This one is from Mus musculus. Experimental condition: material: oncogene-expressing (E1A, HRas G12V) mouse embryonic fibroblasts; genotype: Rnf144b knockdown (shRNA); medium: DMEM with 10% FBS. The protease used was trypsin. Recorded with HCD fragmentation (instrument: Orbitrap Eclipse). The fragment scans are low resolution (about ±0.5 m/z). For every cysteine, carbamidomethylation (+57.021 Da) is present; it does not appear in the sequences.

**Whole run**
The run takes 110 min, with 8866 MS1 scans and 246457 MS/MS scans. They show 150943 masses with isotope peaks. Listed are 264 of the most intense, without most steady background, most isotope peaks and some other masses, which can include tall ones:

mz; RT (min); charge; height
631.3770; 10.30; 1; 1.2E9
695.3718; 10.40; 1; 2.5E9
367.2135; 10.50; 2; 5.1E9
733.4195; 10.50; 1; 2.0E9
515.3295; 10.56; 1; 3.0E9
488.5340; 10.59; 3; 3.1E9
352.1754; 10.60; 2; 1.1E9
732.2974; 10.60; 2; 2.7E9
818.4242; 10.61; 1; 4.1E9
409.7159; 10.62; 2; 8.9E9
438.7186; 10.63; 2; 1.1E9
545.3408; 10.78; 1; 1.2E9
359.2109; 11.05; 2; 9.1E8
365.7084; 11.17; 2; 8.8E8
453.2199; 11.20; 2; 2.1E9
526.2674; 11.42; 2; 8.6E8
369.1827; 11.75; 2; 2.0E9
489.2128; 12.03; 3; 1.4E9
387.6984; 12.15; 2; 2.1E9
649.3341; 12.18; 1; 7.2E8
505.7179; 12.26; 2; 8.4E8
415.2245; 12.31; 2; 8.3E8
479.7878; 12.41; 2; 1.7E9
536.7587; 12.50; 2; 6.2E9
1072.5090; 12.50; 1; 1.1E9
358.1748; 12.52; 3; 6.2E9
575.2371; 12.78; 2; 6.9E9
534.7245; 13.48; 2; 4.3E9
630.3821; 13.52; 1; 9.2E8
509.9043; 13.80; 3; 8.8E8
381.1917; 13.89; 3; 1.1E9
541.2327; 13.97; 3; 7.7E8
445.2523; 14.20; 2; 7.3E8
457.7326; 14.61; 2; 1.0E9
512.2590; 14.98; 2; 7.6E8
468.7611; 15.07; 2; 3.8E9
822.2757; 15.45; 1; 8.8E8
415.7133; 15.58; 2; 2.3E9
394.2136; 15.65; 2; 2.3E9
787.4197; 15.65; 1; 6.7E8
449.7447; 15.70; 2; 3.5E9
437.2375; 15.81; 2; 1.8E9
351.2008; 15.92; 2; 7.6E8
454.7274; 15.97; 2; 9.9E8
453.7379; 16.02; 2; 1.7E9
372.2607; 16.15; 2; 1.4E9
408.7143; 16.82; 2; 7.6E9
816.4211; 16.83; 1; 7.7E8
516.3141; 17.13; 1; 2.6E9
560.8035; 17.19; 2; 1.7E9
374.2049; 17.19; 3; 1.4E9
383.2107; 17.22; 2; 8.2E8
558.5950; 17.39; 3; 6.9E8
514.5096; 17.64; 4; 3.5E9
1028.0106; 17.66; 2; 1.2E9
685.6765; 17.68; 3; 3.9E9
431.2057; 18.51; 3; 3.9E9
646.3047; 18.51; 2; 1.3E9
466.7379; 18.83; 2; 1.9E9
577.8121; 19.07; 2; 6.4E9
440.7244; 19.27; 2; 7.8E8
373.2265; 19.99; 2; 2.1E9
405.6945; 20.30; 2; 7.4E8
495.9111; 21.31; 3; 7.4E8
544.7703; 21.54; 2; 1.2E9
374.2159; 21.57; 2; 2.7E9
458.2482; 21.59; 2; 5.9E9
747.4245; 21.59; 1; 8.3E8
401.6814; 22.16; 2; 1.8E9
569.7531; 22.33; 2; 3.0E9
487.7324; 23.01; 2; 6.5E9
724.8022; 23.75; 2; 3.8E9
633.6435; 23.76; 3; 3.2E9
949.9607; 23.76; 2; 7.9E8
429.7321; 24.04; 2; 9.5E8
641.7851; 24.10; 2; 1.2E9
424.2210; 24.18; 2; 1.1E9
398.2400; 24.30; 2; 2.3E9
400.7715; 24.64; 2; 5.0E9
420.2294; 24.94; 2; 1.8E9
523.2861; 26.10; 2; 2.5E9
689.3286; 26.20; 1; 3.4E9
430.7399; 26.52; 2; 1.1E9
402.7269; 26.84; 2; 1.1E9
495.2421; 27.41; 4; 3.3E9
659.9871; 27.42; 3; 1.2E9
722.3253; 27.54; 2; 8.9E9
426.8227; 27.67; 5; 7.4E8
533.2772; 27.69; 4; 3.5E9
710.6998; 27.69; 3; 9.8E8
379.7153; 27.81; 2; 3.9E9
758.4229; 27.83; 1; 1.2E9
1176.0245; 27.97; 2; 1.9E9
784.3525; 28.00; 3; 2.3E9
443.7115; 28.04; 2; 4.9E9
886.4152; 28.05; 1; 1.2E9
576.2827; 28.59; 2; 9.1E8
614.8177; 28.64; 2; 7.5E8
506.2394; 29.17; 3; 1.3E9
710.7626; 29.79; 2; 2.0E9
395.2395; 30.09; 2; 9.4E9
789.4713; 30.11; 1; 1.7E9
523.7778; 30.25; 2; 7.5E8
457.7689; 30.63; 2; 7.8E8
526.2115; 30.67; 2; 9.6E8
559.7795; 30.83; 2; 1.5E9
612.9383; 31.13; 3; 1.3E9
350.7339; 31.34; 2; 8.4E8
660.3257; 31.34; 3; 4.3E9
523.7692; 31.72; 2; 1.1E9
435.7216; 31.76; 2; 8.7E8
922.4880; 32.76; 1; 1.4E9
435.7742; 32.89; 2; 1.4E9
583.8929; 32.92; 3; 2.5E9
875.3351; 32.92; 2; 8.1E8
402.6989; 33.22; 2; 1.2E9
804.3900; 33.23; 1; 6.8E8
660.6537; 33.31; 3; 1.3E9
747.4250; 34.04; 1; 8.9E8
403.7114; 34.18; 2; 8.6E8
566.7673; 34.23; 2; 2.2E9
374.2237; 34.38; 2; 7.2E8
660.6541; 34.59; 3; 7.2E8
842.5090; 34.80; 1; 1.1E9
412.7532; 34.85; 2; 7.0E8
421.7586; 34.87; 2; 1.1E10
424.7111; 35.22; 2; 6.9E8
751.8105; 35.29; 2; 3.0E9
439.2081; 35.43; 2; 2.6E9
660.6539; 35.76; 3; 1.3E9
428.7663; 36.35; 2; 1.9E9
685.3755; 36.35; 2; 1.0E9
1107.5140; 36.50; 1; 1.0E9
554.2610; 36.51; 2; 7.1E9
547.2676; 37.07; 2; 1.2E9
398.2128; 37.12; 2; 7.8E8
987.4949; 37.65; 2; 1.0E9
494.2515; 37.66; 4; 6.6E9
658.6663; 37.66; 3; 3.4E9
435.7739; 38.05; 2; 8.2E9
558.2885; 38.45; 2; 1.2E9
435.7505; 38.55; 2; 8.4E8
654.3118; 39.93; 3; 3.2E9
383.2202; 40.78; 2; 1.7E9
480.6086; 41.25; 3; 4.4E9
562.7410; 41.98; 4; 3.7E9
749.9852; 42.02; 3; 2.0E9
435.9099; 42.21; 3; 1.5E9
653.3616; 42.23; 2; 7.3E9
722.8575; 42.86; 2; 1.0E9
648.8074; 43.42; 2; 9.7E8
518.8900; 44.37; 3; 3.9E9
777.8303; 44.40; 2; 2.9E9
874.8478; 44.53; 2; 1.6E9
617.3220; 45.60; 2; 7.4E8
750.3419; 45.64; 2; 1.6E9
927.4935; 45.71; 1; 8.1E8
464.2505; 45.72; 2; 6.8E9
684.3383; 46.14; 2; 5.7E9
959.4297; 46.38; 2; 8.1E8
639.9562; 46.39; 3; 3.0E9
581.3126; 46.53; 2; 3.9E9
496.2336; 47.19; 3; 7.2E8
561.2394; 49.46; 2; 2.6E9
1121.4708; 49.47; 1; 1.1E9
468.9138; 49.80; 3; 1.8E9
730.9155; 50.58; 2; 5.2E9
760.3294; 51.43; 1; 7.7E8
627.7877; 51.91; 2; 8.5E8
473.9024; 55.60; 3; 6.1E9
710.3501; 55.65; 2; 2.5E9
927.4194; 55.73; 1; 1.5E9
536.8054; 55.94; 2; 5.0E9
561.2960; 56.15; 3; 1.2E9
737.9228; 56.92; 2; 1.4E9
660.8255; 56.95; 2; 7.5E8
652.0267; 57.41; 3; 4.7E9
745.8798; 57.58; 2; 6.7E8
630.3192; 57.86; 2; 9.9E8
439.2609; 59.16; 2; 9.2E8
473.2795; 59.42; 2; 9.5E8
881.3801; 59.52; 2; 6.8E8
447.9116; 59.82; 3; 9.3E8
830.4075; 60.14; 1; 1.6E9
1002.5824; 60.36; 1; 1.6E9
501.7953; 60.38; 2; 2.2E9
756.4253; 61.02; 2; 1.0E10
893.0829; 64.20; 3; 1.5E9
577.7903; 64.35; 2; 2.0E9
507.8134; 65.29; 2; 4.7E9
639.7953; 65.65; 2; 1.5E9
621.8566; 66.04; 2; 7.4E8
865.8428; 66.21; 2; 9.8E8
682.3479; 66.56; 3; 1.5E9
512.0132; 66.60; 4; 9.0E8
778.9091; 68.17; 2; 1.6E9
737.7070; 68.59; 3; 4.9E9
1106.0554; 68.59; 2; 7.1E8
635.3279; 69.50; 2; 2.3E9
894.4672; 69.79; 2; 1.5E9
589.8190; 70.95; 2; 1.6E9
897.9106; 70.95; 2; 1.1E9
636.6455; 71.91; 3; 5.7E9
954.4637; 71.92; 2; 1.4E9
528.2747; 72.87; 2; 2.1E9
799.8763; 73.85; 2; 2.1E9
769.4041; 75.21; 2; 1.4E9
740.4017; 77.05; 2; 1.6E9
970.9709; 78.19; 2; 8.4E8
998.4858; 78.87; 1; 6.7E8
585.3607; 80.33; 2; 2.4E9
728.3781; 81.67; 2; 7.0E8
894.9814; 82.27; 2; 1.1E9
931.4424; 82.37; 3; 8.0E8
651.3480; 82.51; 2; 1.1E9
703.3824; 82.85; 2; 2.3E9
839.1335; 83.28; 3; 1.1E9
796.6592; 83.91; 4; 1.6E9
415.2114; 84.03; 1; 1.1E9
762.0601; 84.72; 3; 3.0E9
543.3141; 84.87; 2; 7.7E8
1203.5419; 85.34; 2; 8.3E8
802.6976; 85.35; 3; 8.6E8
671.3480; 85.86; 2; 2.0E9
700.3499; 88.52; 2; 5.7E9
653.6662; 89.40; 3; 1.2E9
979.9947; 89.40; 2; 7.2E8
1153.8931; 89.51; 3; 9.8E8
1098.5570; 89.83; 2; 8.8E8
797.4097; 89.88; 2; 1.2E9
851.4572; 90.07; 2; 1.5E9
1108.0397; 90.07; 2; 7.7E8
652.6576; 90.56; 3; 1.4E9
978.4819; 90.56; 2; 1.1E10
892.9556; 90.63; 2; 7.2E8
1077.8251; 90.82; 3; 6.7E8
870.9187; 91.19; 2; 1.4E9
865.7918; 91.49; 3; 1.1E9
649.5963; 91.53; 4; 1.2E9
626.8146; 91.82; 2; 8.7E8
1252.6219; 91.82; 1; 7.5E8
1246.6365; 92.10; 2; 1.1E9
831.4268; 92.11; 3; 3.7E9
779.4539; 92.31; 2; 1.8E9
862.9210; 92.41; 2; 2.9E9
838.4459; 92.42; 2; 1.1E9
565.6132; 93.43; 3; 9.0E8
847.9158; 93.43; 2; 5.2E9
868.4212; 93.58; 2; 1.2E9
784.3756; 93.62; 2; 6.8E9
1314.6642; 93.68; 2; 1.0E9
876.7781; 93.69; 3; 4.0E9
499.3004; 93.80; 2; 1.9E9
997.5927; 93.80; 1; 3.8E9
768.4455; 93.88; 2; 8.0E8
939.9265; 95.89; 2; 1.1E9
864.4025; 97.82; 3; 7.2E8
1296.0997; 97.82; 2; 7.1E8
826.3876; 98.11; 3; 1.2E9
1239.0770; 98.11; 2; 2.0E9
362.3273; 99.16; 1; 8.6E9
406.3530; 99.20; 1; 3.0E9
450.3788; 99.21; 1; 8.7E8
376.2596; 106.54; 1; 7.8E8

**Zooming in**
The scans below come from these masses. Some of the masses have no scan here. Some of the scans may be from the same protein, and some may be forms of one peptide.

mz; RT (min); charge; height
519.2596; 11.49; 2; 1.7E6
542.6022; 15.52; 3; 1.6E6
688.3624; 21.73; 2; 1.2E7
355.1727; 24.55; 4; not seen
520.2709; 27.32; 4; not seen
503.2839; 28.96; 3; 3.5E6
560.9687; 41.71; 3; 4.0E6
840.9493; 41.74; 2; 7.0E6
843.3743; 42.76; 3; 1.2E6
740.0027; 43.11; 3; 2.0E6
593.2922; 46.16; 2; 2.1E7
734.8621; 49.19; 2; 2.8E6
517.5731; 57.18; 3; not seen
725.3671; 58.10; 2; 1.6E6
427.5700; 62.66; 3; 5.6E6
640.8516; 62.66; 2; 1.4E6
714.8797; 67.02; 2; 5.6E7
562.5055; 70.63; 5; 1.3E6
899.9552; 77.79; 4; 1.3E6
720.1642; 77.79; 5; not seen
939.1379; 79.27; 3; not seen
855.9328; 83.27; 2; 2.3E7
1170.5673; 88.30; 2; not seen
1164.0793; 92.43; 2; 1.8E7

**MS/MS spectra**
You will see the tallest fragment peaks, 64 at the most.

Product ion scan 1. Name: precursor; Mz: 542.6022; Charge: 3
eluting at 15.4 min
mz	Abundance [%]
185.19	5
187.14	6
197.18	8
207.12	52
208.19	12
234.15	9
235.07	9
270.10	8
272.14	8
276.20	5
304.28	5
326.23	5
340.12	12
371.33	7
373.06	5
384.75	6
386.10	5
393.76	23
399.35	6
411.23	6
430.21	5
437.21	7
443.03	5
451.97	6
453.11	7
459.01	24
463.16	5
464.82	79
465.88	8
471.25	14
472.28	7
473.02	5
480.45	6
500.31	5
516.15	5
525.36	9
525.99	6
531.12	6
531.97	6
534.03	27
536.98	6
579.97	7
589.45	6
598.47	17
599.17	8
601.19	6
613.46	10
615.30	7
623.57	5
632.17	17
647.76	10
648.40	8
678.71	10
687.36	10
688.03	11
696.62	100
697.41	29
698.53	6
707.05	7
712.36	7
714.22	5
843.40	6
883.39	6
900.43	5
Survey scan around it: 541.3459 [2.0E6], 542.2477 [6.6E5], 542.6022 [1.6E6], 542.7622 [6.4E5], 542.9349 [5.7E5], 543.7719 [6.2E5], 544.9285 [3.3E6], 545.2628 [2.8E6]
Fragment assignments:
  207.12 a2+
  234.15 y2+
  235.07 b2+
  371.33 y3+
  534.03 y9++
  598.47 y10++
  601.19 y5+
  647.76 y11++
  687.36 y12-H2O++
  696.62 y12++
Best candidate: AYPVEHSQLETHSK (0.99)
From: Protein PRRC2C (Prrc2c, Q3TLH4)

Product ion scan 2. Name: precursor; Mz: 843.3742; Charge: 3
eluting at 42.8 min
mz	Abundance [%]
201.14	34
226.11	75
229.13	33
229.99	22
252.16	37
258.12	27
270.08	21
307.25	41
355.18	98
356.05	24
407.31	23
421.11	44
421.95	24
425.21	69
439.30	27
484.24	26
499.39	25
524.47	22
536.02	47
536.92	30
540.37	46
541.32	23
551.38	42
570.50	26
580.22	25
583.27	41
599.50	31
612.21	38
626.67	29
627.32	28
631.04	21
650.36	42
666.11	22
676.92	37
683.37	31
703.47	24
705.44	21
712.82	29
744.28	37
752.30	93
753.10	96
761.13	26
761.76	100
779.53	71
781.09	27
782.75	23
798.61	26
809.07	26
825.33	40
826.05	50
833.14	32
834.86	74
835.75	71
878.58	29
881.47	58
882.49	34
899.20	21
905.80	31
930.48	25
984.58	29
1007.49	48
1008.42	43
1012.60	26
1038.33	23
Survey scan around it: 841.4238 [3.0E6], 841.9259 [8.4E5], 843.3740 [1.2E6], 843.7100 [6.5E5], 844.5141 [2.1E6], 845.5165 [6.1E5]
Fragment assignments:
  201.14 a2+
  229.13 b2+
  307.25 y2+
  421.11 y3+
  536.02 y4+
  583.27 b5+
  703.47 b13++
  712.82 y12++
  752.30 y6+
  761.76 y13++
  779.53 b7+
  826.05 y14++
  878.58 b8+
  881.47 y7+
  882.49 y7+ M+1
  1007.49 b9+
  1038.33 y18++
Best candidate: VEPQEPVVEPATENQESEN[Deamidated]NCK (0.65); else VEPQEPVVEPATENQESENN[Deamidated]CK (0.30)
From: Protein PRRC2C (Prrc2c, Q3TLH4)

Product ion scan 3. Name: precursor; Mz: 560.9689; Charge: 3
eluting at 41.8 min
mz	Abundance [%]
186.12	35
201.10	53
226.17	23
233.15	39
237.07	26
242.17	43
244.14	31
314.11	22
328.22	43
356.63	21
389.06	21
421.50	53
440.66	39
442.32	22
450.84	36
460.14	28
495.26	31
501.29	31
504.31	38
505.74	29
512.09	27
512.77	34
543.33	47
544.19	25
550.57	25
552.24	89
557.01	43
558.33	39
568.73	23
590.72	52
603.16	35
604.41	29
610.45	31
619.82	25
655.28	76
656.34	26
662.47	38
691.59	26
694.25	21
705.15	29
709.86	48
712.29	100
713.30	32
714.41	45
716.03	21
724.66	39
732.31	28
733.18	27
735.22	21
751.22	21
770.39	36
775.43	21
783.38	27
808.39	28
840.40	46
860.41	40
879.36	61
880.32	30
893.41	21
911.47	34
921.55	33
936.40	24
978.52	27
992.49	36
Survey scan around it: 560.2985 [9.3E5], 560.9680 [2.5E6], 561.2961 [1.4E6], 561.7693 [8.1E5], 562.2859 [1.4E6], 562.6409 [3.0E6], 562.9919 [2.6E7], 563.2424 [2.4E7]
Fragment assignments:
  242.17 b2+
  356.63 y8++
  501.29 y5+
  558.33 y6+
  590.72 b13++
  655.28 y7+
  656.34 y7+ M+1
  712.29 y8+
  713.30 y8+ M+1
  732.31 b16++
  770.39 b7+
  775.43 y17-H2O++
  783.38 y9+
  840.40 y10+
  893.41 y11-H2O+
  911.47 y11+
Best candidate: LQETLGQAGAGPGPSVAK (0.99)
From: Tyrosine-protein phosphatase non-receptor type 23 (Ptpn23, Q6PB44)

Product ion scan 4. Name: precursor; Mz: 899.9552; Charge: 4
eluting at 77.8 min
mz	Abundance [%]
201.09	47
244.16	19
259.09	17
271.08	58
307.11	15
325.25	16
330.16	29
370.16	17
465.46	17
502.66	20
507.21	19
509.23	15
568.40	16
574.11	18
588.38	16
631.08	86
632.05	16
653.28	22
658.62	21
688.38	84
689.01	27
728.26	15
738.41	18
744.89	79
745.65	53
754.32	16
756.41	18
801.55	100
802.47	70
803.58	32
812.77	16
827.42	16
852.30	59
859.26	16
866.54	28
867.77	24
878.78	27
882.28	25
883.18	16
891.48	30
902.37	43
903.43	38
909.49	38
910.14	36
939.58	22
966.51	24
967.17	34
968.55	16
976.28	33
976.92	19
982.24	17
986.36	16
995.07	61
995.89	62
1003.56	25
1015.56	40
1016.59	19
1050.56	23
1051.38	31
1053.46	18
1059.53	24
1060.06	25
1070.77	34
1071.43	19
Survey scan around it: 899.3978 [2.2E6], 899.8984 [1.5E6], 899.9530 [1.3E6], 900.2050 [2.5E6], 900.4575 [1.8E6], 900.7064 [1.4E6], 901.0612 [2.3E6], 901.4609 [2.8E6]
Fragment assignments:
  271.08 b3+
  370.16 b4+
  568.40 b11++
  631.08 y11++
  653.28 b7+
  688.38 y12++
  738.41 y6+
  801.55 y14++
  866.54 y7+
  909.49 y16++
  966.51 y17++
  982.24 y27+++
  995.07 y18++
  1003.56 y8+
  1015.56 y28+++
  1059.53 y19++
Best candidate: GNVVALVHDTEGATDEGNDTLLN[Deamidated]GLSHQSHLILR (0.90)
From: Elongator complex protein 6 (Elp6, Q8BK75)

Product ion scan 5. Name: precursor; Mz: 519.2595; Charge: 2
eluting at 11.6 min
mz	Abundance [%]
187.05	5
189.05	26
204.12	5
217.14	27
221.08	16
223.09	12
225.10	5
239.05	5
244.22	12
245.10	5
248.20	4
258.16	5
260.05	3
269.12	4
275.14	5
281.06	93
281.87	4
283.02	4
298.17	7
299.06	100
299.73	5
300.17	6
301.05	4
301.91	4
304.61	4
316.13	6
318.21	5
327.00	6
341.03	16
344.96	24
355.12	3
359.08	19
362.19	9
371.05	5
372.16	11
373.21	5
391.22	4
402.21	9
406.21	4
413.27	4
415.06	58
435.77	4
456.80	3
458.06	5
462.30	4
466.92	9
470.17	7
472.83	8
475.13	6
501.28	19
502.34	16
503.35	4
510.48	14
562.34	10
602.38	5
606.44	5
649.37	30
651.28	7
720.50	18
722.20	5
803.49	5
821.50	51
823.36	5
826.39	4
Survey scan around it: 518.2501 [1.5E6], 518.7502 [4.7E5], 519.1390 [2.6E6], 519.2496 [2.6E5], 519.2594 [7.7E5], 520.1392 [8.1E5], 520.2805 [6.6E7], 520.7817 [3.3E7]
Fragment assignments:
  189.05 a2+
  217.14 b2+
  258.16 y2-NH3+
  275.14 y2+
  318.21 b3+
  362.19 y3+
  372.16 b4-NH3+
  402.21 y8-H2O++
  466.92 y9-H2O++
  510.48 p-H2O++
  562.34 y5+
  649.37 y6+
  720.50 y7+
  803.49 y8-H2O+
  821.50 y8+
Best candidate: SETASSLSQK (0.99)
From: Inactive tyrosine-protein kinase PEAK1 (Peak1, Q69Z38)

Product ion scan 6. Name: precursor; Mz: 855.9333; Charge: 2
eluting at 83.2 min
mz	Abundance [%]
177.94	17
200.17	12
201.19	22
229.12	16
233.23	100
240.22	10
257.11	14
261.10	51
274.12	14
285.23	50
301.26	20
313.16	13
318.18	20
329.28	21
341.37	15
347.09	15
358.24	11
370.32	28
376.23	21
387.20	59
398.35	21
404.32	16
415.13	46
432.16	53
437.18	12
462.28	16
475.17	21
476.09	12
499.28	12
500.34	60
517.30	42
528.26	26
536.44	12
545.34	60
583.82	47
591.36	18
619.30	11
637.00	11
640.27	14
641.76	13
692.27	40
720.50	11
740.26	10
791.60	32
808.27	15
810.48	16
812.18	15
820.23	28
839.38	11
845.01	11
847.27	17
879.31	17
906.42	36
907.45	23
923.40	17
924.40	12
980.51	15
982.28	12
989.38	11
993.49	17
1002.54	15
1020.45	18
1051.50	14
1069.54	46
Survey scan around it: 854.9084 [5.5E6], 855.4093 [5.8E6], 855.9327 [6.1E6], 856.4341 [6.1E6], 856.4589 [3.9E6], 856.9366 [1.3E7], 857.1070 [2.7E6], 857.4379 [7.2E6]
Fragment assignments:
  233.23 a2+
  261.10 b2+
  318.18 b3+
  347.09 y3+
  415.13 b4-NH3+
  432.16 b4+
  462.28 y4+
  517.30 a5+
  528.26 b5-NH3+
  545.34 b5+
  583.82 y10++
  591.36 y5+
  640.27 y11++
  692.27 y6+
  791.60 y7+
  906.42 y8+
  907.45 y8+ M+1
  1002.54 b9-NH3+
  1051.50 y9-H2O+
  1069.54 y9+
Best candidate: FLGNLPYDVTEDSIK (0.99)
From: Eukaryotic translation initiation factor 4B (Eif4b, Q8BGD9)

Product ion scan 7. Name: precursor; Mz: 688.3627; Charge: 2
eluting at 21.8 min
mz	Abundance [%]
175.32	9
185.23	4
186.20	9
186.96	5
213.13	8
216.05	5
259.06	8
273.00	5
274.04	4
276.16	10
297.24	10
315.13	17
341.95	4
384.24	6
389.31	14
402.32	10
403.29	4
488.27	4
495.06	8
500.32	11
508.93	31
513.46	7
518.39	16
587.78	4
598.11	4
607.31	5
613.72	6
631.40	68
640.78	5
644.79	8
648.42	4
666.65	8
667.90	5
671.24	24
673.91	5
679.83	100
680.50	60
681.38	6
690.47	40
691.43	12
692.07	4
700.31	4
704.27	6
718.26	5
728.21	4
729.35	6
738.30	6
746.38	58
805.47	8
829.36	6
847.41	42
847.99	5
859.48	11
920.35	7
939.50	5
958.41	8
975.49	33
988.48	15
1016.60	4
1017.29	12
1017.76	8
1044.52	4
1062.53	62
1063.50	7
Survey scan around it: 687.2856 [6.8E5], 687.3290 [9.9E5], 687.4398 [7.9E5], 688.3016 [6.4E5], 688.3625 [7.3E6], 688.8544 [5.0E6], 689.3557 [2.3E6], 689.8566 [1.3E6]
Fragment assignments:
  175.32 y1+
  186.20 b2+
  276.16 y2+
  297.24 b3-H2O+
  315.13 b3+
  384.24 b4-H2O+
  389.31 y3+
  402.32 b4+
  500.32 y4-H2O+
  518.39 y4+
  631.40 y5+ or b6+
  679.83 p-H2O++
  1044.52 y9-NH3+
Best candidate: KGESQTNIEITR (0.99)
From: a variant or close relative of T-complex protein 1 subunit gamma (Cct3, P80318)

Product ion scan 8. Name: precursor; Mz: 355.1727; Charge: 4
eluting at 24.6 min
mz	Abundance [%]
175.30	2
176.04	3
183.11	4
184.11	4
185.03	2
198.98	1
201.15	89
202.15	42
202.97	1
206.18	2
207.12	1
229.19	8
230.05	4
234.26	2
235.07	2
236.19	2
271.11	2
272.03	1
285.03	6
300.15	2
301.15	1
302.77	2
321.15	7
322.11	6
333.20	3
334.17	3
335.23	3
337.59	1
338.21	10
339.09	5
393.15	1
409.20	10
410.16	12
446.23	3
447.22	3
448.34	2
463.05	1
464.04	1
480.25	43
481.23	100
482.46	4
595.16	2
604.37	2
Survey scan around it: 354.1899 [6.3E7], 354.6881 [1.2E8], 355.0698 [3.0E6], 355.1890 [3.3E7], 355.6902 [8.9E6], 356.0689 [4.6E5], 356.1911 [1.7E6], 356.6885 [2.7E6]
Fragment assignments:
  183.11 b2-H2O+
  201.15 b2+
  409.20 y3+
  410.16 y8++
  480.25 y4+
  481.23 y10++
Best candidate: EAAADAAPGPSASFR (0.95)
From: General transcription factor 3C polypeptide 4 (Gtf3c4, Q8BMQ2)

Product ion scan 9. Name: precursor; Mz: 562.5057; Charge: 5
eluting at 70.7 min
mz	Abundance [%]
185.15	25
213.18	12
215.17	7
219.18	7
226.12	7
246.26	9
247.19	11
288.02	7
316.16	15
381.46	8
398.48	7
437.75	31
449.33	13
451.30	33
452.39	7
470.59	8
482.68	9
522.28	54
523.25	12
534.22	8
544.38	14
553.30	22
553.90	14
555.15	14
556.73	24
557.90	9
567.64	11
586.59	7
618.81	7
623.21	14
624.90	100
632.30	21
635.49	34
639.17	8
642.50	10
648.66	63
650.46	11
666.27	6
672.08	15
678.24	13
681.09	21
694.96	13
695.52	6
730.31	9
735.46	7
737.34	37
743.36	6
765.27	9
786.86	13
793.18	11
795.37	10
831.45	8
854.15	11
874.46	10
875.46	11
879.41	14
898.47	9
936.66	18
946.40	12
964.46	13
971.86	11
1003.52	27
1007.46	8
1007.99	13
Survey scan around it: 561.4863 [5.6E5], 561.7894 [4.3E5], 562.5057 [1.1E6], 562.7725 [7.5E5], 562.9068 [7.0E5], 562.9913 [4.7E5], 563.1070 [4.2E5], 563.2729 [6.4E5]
Fragment assignments:
  226.12 y3++
  398.48 y6++
  449.33 b4+
  451.30 y3+
  452.39 y3+ M+1
  522.28 y4+
  523.25 y4+ M+1
  544.38 b5-H2O+
  586.59 b16+++
  624.90 b17+++
  635.49 y5+
  648.66 b18+++
  743.36 b13++
  793.18 b14++
  795.37 y6+
  936.66 b17++
  1007.99 b19++
Best candidate: PIHTIILNPHVHLVGDDAACIAYIR (0.99)
From: Calcium/calmodulin-dependent protein kinase type II subunit delta (Camk2d, Q6PHZ2)

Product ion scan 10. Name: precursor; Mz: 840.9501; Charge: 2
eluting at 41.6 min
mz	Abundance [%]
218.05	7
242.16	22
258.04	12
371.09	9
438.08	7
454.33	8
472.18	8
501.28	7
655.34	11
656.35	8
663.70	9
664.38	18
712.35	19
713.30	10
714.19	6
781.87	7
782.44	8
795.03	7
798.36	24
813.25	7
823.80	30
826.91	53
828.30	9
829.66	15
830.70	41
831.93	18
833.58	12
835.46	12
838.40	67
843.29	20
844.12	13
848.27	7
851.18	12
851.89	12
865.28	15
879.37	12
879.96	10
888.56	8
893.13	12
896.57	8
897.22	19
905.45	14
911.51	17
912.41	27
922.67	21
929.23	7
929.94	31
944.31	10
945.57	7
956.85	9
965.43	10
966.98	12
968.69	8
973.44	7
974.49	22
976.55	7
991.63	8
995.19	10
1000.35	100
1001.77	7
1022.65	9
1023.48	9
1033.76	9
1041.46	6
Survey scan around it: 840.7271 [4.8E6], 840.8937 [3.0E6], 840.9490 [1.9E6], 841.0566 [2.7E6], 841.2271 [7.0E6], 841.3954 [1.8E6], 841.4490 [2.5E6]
The same neutral mass as scan 3, at another charge and at about the same time. Shared peaks include that scan's b2+, y5+, y7+, y8+ and y11+.
Fragment assignments:
  218.05 y2+
  242.16 b2+
  371.09 b3+
  454.33 b4-H2O+
  472.18 b4+
  501.28 y5+
  655.34 y7+
  712.35 y8+
  713.30 y8+ M+1
  813.25 a8+
  911.51 y11+
Best candidate: LQETLGQAGAGPGPSVAK (0.90)
From: Tyrosine-protein phosphatase non-receptor type 23 (Ptpn23, Q6PB44)

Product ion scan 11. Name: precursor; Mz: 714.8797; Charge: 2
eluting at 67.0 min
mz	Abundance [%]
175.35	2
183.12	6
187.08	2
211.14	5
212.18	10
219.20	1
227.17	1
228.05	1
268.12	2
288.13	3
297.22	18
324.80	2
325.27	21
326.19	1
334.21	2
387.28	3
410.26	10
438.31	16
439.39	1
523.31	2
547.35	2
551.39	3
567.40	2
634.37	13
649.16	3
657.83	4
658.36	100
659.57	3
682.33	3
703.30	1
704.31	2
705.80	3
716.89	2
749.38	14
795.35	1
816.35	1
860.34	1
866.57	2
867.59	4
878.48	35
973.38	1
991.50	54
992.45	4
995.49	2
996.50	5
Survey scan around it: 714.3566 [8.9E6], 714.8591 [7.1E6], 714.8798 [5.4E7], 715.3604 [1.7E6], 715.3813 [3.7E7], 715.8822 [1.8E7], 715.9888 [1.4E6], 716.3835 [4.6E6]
Fragment assignments:
  183.12 a2+
  211.14 b2+
  268.12 b3+
  288.13 y2+
  297.22 a4+
  325.27 b4+
  387.28 y3+
  410.26 a5+
  438.31 b5+
  439.39 b5+ M+1
  523.31 a6+
  547.35 y4+
  551.39 b6+
  634.37 y5+
  658.36 y12++
  705.80 p-H2O++
  749.38 y6+
  878.48 y7+
  991.50 y8+
  992.45 y8+ M+1
Best candidate: IPGGIIEDSCVLR (0.99)
From: T-complex protein 1 subunit gamma (Cct3, P80318)

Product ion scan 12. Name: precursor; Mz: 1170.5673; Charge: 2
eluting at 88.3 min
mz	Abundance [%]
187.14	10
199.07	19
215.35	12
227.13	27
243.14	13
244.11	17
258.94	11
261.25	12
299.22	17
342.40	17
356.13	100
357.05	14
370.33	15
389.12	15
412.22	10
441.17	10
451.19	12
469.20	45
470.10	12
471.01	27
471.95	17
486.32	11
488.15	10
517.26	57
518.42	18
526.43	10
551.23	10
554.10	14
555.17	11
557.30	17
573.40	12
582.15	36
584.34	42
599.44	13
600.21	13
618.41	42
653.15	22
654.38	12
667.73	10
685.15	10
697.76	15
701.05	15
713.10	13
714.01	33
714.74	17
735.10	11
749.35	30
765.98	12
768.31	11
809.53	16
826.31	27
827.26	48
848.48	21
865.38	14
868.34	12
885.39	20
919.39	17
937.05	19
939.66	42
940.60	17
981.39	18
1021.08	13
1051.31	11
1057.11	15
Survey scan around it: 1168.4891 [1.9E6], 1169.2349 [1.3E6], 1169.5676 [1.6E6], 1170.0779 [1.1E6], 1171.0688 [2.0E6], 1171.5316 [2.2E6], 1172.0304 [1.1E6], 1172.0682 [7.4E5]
Fragment assignments:
  243.14 b2+
  517.26 y5+
  518.42 y5+ M+1
  584.34 b5+
  618.41 y6+
  653.15 y13++
  749.35 y7+
  826.31 b7+
  848.48 y8+
  919.39 y9+
  939.66 b8+
  940.60 b8+ M+1
Best candidate: ELDPEEILPSNPSAVMTPGSEK (0.99)
From: Protein KTI12 homolog (Kti12, Q9D1R2)

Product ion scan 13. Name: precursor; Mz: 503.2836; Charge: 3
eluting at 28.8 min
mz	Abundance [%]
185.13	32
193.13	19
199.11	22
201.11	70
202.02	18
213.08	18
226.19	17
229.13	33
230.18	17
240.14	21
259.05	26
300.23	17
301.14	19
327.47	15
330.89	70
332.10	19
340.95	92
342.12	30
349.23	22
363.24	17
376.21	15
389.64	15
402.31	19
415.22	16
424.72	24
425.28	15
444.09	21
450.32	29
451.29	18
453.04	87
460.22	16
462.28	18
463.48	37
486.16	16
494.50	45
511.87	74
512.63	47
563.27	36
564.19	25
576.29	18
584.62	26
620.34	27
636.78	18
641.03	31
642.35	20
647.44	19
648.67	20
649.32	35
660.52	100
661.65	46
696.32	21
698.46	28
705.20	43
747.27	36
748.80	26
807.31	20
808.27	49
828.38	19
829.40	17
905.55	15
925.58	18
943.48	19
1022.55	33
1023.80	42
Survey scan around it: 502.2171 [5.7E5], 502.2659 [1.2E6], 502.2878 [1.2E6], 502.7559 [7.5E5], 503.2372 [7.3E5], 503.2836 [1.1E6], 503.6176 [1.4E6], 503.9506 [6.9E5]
Fragment assignments:
  201.11 a2+
  229.13 b2+
  330.89 y6++
  340.95 b6++
  349.23 y3+
  389.64 b7++
  424.72 b8++
  462.28 y4+
  463.48 y9++
  486.16 b4+
  511.87 y10++
  563.27 y5+
  576.29 y11++
  642.35 y6-H2O+
  660.52 y6+
  661.65 y6+ M+1
  705.20 y13++
  828.38 y8+
  925.58 y9+
  1022.55 y10+
Best candidate: VEEKPPPAPTITTK (0.99)
From: Protein PRRC2C (Prrc2c, Q3TLH4)

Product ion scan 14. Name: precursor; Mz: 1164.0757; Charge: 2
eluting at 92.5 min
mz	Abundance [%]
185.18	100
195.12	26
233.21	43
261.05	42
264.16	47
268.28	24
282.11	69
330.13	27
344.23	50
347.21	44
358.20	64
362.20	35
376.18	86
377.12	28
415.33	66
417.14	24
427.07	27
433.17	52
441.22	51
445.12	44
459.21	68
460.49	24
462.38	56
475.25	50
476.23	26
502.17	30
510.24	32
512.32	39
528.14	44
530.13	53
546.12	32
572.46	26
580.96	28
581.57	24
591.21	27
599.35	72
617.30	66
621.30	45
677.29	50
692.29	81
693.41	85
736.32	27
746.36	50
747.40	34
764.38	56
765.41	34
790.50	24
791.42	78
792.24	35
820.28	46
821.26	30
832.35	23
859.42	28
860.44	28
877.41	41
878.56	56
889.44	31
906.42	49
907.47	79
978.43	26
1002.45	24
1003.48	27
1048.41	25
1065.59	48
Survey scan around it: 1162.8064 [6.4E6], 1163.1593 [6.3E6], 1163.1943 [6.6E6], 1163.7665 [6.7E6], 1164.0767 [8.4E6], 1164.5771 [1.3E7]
Against scan 6, this peptide measures about 616.28 Da heavier. The peaks in common include that scan's y3+, y4+, y5+, y6+, y7+ and y8+. Moved by the same mass: scan 6's b2+ to 877.41 (b8+ here), b4+ to 1048.41 (b10+ here).
Fragment assignments:
  185.18 b2+
  264.16 b3-H2O+
  282.11 b3+
  330.13 y3-NH3+
  347.21 y3+
  417.14 a4+
  427.07 b4-H2O+
  445.12 b4+
  462.38 y4+
  546.12 b5+
  591.21 y5+
  617.30 b6+
  692.29 y6+
  736.32 a7+
  746.36 b7-H2O+
  764.38 b7+
  765.41 b7+ M+1
  791.42 y7+
  792.24 y7+ M+1
  859.42 b8-H2O+
  877.41 b8+
  906.42 y8+
  1048.41 b10+
Best candidate: SPPYTAFLGNLPYDVTEDSIK (0.99)
From: Eukaryotic translation initiation factor 4B (Eif4b, Q8BGD9)

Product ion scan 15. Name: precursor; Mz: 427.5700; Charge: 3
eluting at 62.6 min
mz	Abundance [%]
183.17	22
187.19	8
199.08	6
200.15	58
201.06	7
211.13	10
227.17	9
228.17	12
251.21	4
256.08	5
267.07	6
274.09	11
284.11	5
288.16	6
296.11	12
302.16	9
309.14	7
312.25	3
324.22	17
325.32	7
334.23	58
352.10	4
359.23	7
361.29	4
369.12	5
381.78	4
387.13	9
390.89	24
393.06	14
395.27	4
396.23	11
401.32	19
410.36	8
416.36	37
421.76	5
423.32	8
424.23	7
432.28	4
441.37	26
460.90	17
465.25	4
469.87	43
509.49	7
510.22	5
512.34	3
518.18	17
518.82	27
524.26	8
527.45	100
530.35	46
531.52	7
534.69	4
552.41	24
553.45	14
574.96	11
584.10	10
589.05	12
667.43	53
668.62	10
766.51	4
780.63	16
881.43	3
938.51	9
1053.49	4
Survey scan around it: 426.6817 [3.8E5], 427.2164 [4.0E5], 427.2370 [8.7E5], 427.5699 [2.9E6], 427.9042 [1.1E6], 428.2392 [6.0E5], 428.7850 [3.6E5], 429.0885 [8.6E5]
Fragment assignments:
  200.15 b4++
  227.17 b2+
  288.16 y5++
  324.22 b3-H2O+
  421.76 p-H2O+++
  469.87 y9++
  512.34 b5+
  518.82 y10-H2O++
  527.45 y10++
Best candidate: LLDGIHGVTAER (0.95)
From: Serine/threonine-protein kinase ULK1 (Ulk1, O70405)

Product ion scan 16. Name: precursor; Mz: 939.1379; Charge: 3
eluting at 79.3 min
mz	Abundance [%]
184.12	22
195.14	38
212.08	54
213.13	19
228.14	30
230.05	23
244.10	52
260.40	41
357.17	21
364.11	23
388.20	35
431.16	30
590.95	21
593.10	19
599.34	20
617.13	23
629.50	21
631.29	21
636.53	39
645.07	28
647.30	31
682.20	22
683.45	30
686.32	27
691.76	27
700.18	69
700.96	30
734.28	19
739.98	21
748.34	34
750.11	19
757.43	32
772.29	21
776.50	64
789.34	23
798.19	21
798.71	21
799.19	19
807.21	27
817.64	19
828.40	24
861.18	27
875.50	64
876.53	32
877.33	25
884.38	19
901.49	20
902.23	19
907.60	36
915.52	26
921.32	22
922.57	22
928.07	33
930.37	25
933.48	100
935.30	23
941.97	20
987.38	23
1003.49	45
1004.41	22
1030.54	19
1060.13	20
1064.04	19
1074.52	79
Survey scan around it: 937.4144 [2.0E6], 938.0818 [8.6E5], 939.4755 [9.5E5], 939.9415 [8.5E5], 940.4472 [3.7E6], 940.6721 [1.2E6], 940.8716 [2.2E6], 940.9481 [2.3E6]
Fragment assignments:
  184.12 a2+
  212.08 b2+
  388.20 y3+
  636.53 b11++
  647.30 y5+
  700.18 b12++
  776.50 y6+
  875.50 y7+
  876.53 y7+ M+1
  930.37 b8-NH3+
  933.48 p-H2O+++
  935.30 y16++
  1003.49 y8+
  1004.41 y8+ M+1
  1074.52 y9+
Best candidate: NPSTN[Deamidated]FREPVQQLTQAQVEQMQLK (0.40); else NPSTNFREPVQ[Deamidated]QLTQAQVEQMQLK (0.15); else N[Deamidated]PSTNFREPVQQLTQAQVEQMQLK (0.10); else NPSTNFR[Deamidated]EPVQQLTQAQVEQMQLK (0.10); else other (0.25)
From: Spermidine synthase (Srm, Q64674), if the peptide is right

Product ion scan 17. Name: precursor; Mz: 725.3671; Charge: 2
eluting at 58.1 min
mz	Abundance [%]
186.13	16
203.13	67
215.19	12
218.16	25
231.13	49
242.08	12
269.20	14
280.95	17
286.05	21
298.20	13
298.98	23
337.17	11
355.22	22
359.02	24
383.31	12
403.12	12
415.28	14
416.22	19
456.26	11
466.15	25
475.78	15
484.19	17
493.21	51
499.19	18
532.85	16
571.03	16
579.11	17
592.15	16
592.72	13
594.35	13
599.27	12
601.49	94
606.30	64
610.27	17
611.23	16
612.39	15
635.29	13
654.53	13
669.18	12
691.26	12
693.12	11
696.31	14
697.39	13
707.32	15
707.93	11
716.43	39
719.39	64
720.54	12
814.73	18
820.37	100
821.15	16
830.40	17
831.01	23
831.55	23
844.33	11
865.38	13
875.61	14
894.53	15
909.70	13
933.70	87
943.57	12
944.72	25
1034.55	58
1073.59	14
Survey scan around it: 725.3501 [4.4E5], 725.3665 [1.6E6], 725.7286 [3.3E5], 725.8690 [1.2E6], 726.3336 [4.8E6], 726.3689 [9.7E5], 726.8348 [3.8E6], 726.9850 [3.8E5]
Fragment assignments:
  203.13 a2+
  218.16 y2+
  231.13 b2+
  359.02 b3+
  416.22 b4+
  493.21 y4+
  499.19 b5-H2O+
  601.49 y11-H2O++
  606.30 y5+
  716.43 p-H2O++
  719.39 y6+
  720.54 y6+ M+1
  820.37 y7+
  933.70 y8+
  1034.55 y9+
  1073.59 y10-H2O+
Best candidate: TEQGTLTLLCDAK (0.99)
From: Elongator complex protein 6 (Elp6, Q8BK75)

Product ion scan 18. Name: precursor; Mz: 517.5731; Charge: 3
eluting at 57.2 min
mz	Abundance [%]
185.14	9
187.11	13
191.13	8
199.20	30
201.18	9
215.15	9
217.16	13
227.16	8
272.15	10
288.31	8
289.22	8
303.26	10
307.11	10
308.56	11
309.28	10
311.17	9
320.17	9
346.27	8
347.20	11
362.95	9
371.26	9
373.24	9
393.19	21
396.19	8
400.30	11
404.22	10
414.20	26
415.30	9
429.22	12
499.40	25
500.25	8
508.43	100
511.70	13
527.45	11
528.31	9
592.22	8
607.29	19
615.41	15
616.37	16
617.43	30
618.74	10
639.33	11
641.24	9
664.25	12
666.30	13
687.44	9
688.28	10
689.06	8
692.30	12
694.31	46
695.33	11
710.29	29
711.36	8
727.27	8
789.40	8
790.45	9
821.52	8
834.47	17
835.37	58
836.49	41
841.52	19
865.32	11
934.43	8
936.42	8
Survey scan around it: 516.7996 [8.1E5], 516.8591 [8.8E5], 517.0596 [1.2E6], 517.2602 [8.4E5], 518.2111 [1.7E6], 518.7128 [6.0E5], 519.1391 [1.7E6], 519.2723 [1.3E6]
Fragment assignments:
  320.17 b5++
  393.19 y3+
  396.19 b3-H2O+
  414.20 b3+
  415.30 b3+ M+1
  429.22 b7++
  508.43 y4+
  607.29 y5+
  639.33 b5+
  692.30 b6-H2O+
  694.31 y6+
  695.33 y6+ M+1
  710.29 b6+
Best candidate: EHFPQAFSVDMSR (0.99)
From: Tyrosine-protein phosphatase non-receptor type 23 (Ptpn23, Q6PB44)

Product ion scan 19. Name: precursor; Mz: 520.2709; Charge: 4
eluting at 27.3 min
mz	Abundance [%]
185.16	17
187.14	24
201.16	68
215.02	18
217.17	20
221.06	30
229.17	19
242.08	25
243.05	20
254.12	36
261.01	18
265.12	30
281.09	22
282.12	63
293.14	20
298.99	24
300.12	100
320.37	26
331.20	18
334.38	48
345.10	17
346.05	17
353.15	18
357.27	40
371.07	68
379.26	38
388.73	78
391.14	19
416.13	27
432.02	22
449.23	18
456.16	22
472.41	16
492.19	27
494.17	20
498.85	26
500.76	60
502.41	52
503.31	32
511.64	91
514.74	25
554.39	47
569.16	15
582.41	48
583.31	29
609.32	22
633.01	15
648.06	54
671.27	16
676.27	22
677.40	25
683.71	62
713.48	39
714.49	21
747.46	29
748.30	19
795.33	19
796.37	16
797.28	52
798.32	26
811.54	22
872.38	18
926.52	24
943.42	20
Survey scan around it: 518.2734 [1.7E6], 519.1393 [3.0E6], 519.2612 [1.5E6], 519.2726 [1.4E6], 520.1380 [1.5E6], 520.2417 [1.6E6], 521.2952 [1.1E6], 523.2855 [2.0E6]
Fragment assignments:
  254.12 b2+
  334.38 b10+++
  357.27 y6++
  388.73 b11+++
  391.14 b3+
  472.41 b9++
  500.76 b10++
  582.41 b11++
  648.06 b12++
  683.71 b13++
  713.48 y6+
  714.49 y6+ M+1
  943.42 b9+
Best candidate: RPHASVGTHGYMAPEVLQK (0.99)
From: Beta-adrenergic receptor kinase 1 (Grk2, Q99MK8)

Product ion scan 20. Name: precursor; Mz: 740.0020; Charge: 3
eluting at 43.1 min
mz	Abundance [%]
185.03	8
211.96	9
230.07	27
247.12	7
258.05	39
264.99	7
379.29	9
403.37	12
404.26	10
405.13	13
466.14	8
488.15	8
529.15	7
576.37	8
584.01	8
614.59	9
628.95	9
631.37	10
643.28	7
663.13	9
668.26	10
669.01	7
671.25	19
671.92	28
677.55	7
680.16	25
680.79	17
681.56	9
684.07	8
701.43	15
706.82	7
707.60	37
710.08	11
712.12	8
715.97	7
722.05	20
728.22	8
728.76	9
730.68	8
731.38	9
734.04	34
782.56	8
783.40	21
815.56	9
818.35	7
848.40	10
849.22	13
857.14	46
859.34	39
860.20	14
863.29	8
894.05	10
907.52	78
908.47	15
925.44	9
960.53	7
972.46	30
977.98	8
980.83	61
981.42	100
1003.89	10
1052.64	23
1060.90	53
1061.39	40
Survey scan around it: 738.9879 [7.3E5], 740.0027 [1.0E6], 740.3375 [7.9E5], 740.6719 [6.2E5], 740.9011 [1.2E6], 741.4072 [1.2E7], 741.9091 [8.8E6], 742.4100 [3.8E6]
Fragment assignments:
  230.07 a2+
  258.05 b2+
  403.37 y3+
  405.13 b3+
  631.37 y5+
  671.25 y11++ or b11-H2O++
  680.16 b11++
  707.60 y17+++
  728.76 b12++
  734.04 p-H2O+++
  783.40 y13++
  857.14 y14++
  859.34 y7+
  860.20 y7+ M+1
  907.52 y15++
  981.42 y16++
  1060.90 y17++
Best candidate: PCFTFSHPNRDPMIDNNR (0.99)
From: Protein arginine N-methyltransferase 5 (Prmt5, Q8CIG8)

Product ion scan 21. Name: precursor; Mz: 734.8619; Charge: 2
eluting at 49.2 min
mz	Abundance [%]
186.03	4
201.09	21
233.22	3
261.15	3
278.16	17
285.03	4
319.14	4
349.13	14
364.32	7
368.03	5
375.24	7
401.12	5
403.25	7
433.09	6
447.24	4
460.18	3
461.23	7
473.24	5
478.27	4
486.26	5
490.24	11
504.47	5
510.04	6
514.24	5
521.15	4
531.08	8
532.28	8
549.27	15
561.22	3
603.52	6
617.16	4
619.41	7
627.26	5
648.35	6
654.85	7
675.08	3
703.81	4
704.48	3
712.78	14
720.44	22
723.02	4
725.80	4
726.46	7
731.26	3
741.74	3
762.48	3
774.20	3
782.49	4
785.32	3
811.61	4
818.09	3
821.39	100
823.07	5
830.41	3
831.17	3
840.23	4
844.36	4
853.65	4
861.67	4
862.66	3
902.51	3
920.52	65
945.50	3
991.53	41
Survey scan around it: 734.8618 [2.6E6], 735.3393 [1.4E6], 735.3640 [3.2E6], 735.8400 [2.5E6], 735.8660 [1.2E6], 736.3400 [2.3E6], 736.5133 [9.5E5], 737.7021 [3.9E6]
Fragment assignments:
  201.09 b2+
  364.32 b3+
  375.24 y3+
  460.18 b4-H2O+
  461.23 b4-NH3+
  473.24 y4-NH3+
  478.27 b4+
  490.24 y4+
  549.27 b5+
  619.41 y5+
  648.35 b6+
  720.44 y6+
  821.39 y7+
  902.51 y8-H2O+
  920.52 y8+
  991.53 y9+
Best candidate: SLYNAVTTEDVEK (0.99)
From: Phosphoserine aminotransferase (Psat1, Q99K85)

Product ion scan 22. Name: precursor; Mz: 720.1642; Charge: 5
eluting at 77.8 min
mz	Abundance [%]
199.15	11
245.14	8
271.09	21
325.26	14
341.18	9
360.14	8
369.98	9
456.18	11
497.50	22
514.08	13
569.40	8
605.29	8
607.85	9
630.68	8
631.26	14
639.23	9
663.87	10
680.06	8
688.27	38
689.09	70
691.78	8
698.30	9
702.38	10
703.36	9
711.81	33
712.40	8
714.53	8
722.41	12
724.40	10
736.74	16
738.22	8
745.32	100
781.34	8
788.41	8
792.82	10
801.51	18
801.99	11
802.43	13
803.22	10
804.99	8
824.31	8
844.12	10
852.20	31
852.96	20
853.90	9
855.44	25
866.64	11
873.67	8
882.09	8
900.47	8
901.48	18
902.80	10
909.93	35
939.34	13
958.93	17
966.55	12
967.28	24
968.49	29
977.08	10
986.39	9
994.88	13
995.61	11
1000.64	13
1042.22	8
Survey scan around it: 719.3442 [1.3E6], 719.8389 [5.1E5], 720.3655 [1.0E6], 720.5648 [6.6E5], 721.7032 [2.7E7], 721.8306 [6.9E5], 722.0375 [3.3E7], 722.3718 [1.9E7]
Same neutral mass as scan 4, in a different charge state and at about the same time. Shared peaks include scan 4's y6+, y7+, y11++, y12++, y14++, y16++, y17++ and y18++.
Fragment assignments:
  271.09 b3+
  369.98 y6++ or b4+
  630.68 y11++
  663.87 y18+++
  688.27 y12++
  738.22 y6+
  745.32 y20+++
  801.51 y14++
  804.99 b16++
  824.31 b17-H2O++
  852.20 y15++
  866.64 y7+
  909.93 y16++
  966.55 y17++
  994.88 y18++
Best candidate: GNVVALVHDTEGATDEGNDTLLN[Deamidated]GLSHQSHLILR (0.75); else other (0.25)
From: Elongator complex protein 6 (Elp6, Q8BK75), if the peptide is right

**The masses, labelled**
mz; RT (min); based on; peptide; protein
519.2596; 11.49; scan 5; SETASSLSQK; Peak1
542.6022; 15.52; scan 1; AYPVEHSQLETHSK; Prrc2c
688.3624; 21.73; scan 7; KGESQTNIEITR; a variant or close relative of Cct3
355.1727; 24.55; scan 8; EAAADAAPGPSASFR; Gtf3c4
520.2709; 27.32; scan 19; RPHASVGTHGYMAPEVLQK; Grk2
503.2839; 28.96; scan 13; VEEKPPPAPTITTK; Prrc2c
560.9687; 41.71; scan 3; LQETLGQAGAGPGPSVAK; Ptpn23
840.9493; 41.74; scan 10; LQETLGQAGAGPGPSVAK; Ptpn23
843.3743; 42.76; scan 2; VEPQEPVVEPATENQESEN[Deamidated]NCK (site uncertain); Prrc2c
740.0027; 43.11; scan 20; PCFTFSHPNRDPMIDNNR; Prmt5
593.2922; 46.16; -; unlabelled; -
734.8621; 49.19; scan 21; SLYNAVTTEDVEK; Psat1
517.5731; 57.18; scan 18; EHFPQAFSVDMSR; Ptpn23
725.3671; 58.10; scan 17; TEQGTLTLLCDAK; Elp6
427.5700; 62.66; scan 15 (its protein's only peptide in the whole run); LLDGIHGVTAER; Ulk1 (rests on one peptide)
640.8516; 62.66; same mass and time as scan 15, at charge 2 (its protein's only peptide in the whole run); LLDGIHGVTAER; Ulk1 (rests on one peptide)
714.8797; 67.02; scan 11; IPGGIIEDSCVLR; Cct3
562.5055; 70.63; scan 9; PIHTIILNPHVHLVGDDAACIAYIR; Camk2d
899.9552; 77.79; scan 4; GNVVALVHDTEGATDEGNDTLLN[Deamidated]GLSHQSHLILR; Elp6
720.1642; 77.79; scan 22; GNVVALVHDTEGATDEGNDTLLN[Deamidated]GLSHQSHLILR (uncertain); Elp6, if the peptide is right
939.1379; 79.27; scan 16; NPSTN[Deamidated]FREPVQQLTQAQVEQMQLK (only a guess); Srm, if the peptide is right
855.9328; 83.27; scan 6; FLGNLPYDVTEDSIK; Eif4b
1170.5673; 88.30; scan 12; ELDPEEILPSNPSAVMTPGSEK; Kti12
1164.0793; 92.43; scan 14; SPPYTAFLGNLPYDVTEDSIK; Eif4b

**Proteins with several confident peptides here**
- Scans 1, 2 and 13: 3 peptides of Protein PRRC2C (Prrc2c, Q3TLH4). These scans cover residues 577-598, 821-834 and 2814-2827 of its 2846 residues.
- Scans 3, 10 and 18: 2 peptides of Tyrosine-protein phosphatase non-receptor type 23 (Ptpn23, Q6PB44). These scans cover residues 159-171 and 473-490 of its 1692 residues.
- Scans 4 and 17: 2 peptides of Elongator complex protein 6 (Elp6, Q8BK75). These scans cover residues 16-28 and 176-209 of its 266 residues. Scan 22 may belong here too.
- Scans 6 and 14: 2 peptides of Eukaryotic translation initiation factor 4B (Eif4b, Q8BGD9). These scans cover residues 93-113 of its 611 residues.
- Scans 7 and 11: 2 peptides of T-complex protein 1 subunit gamma (Cct3, P80318) or of its close relatives.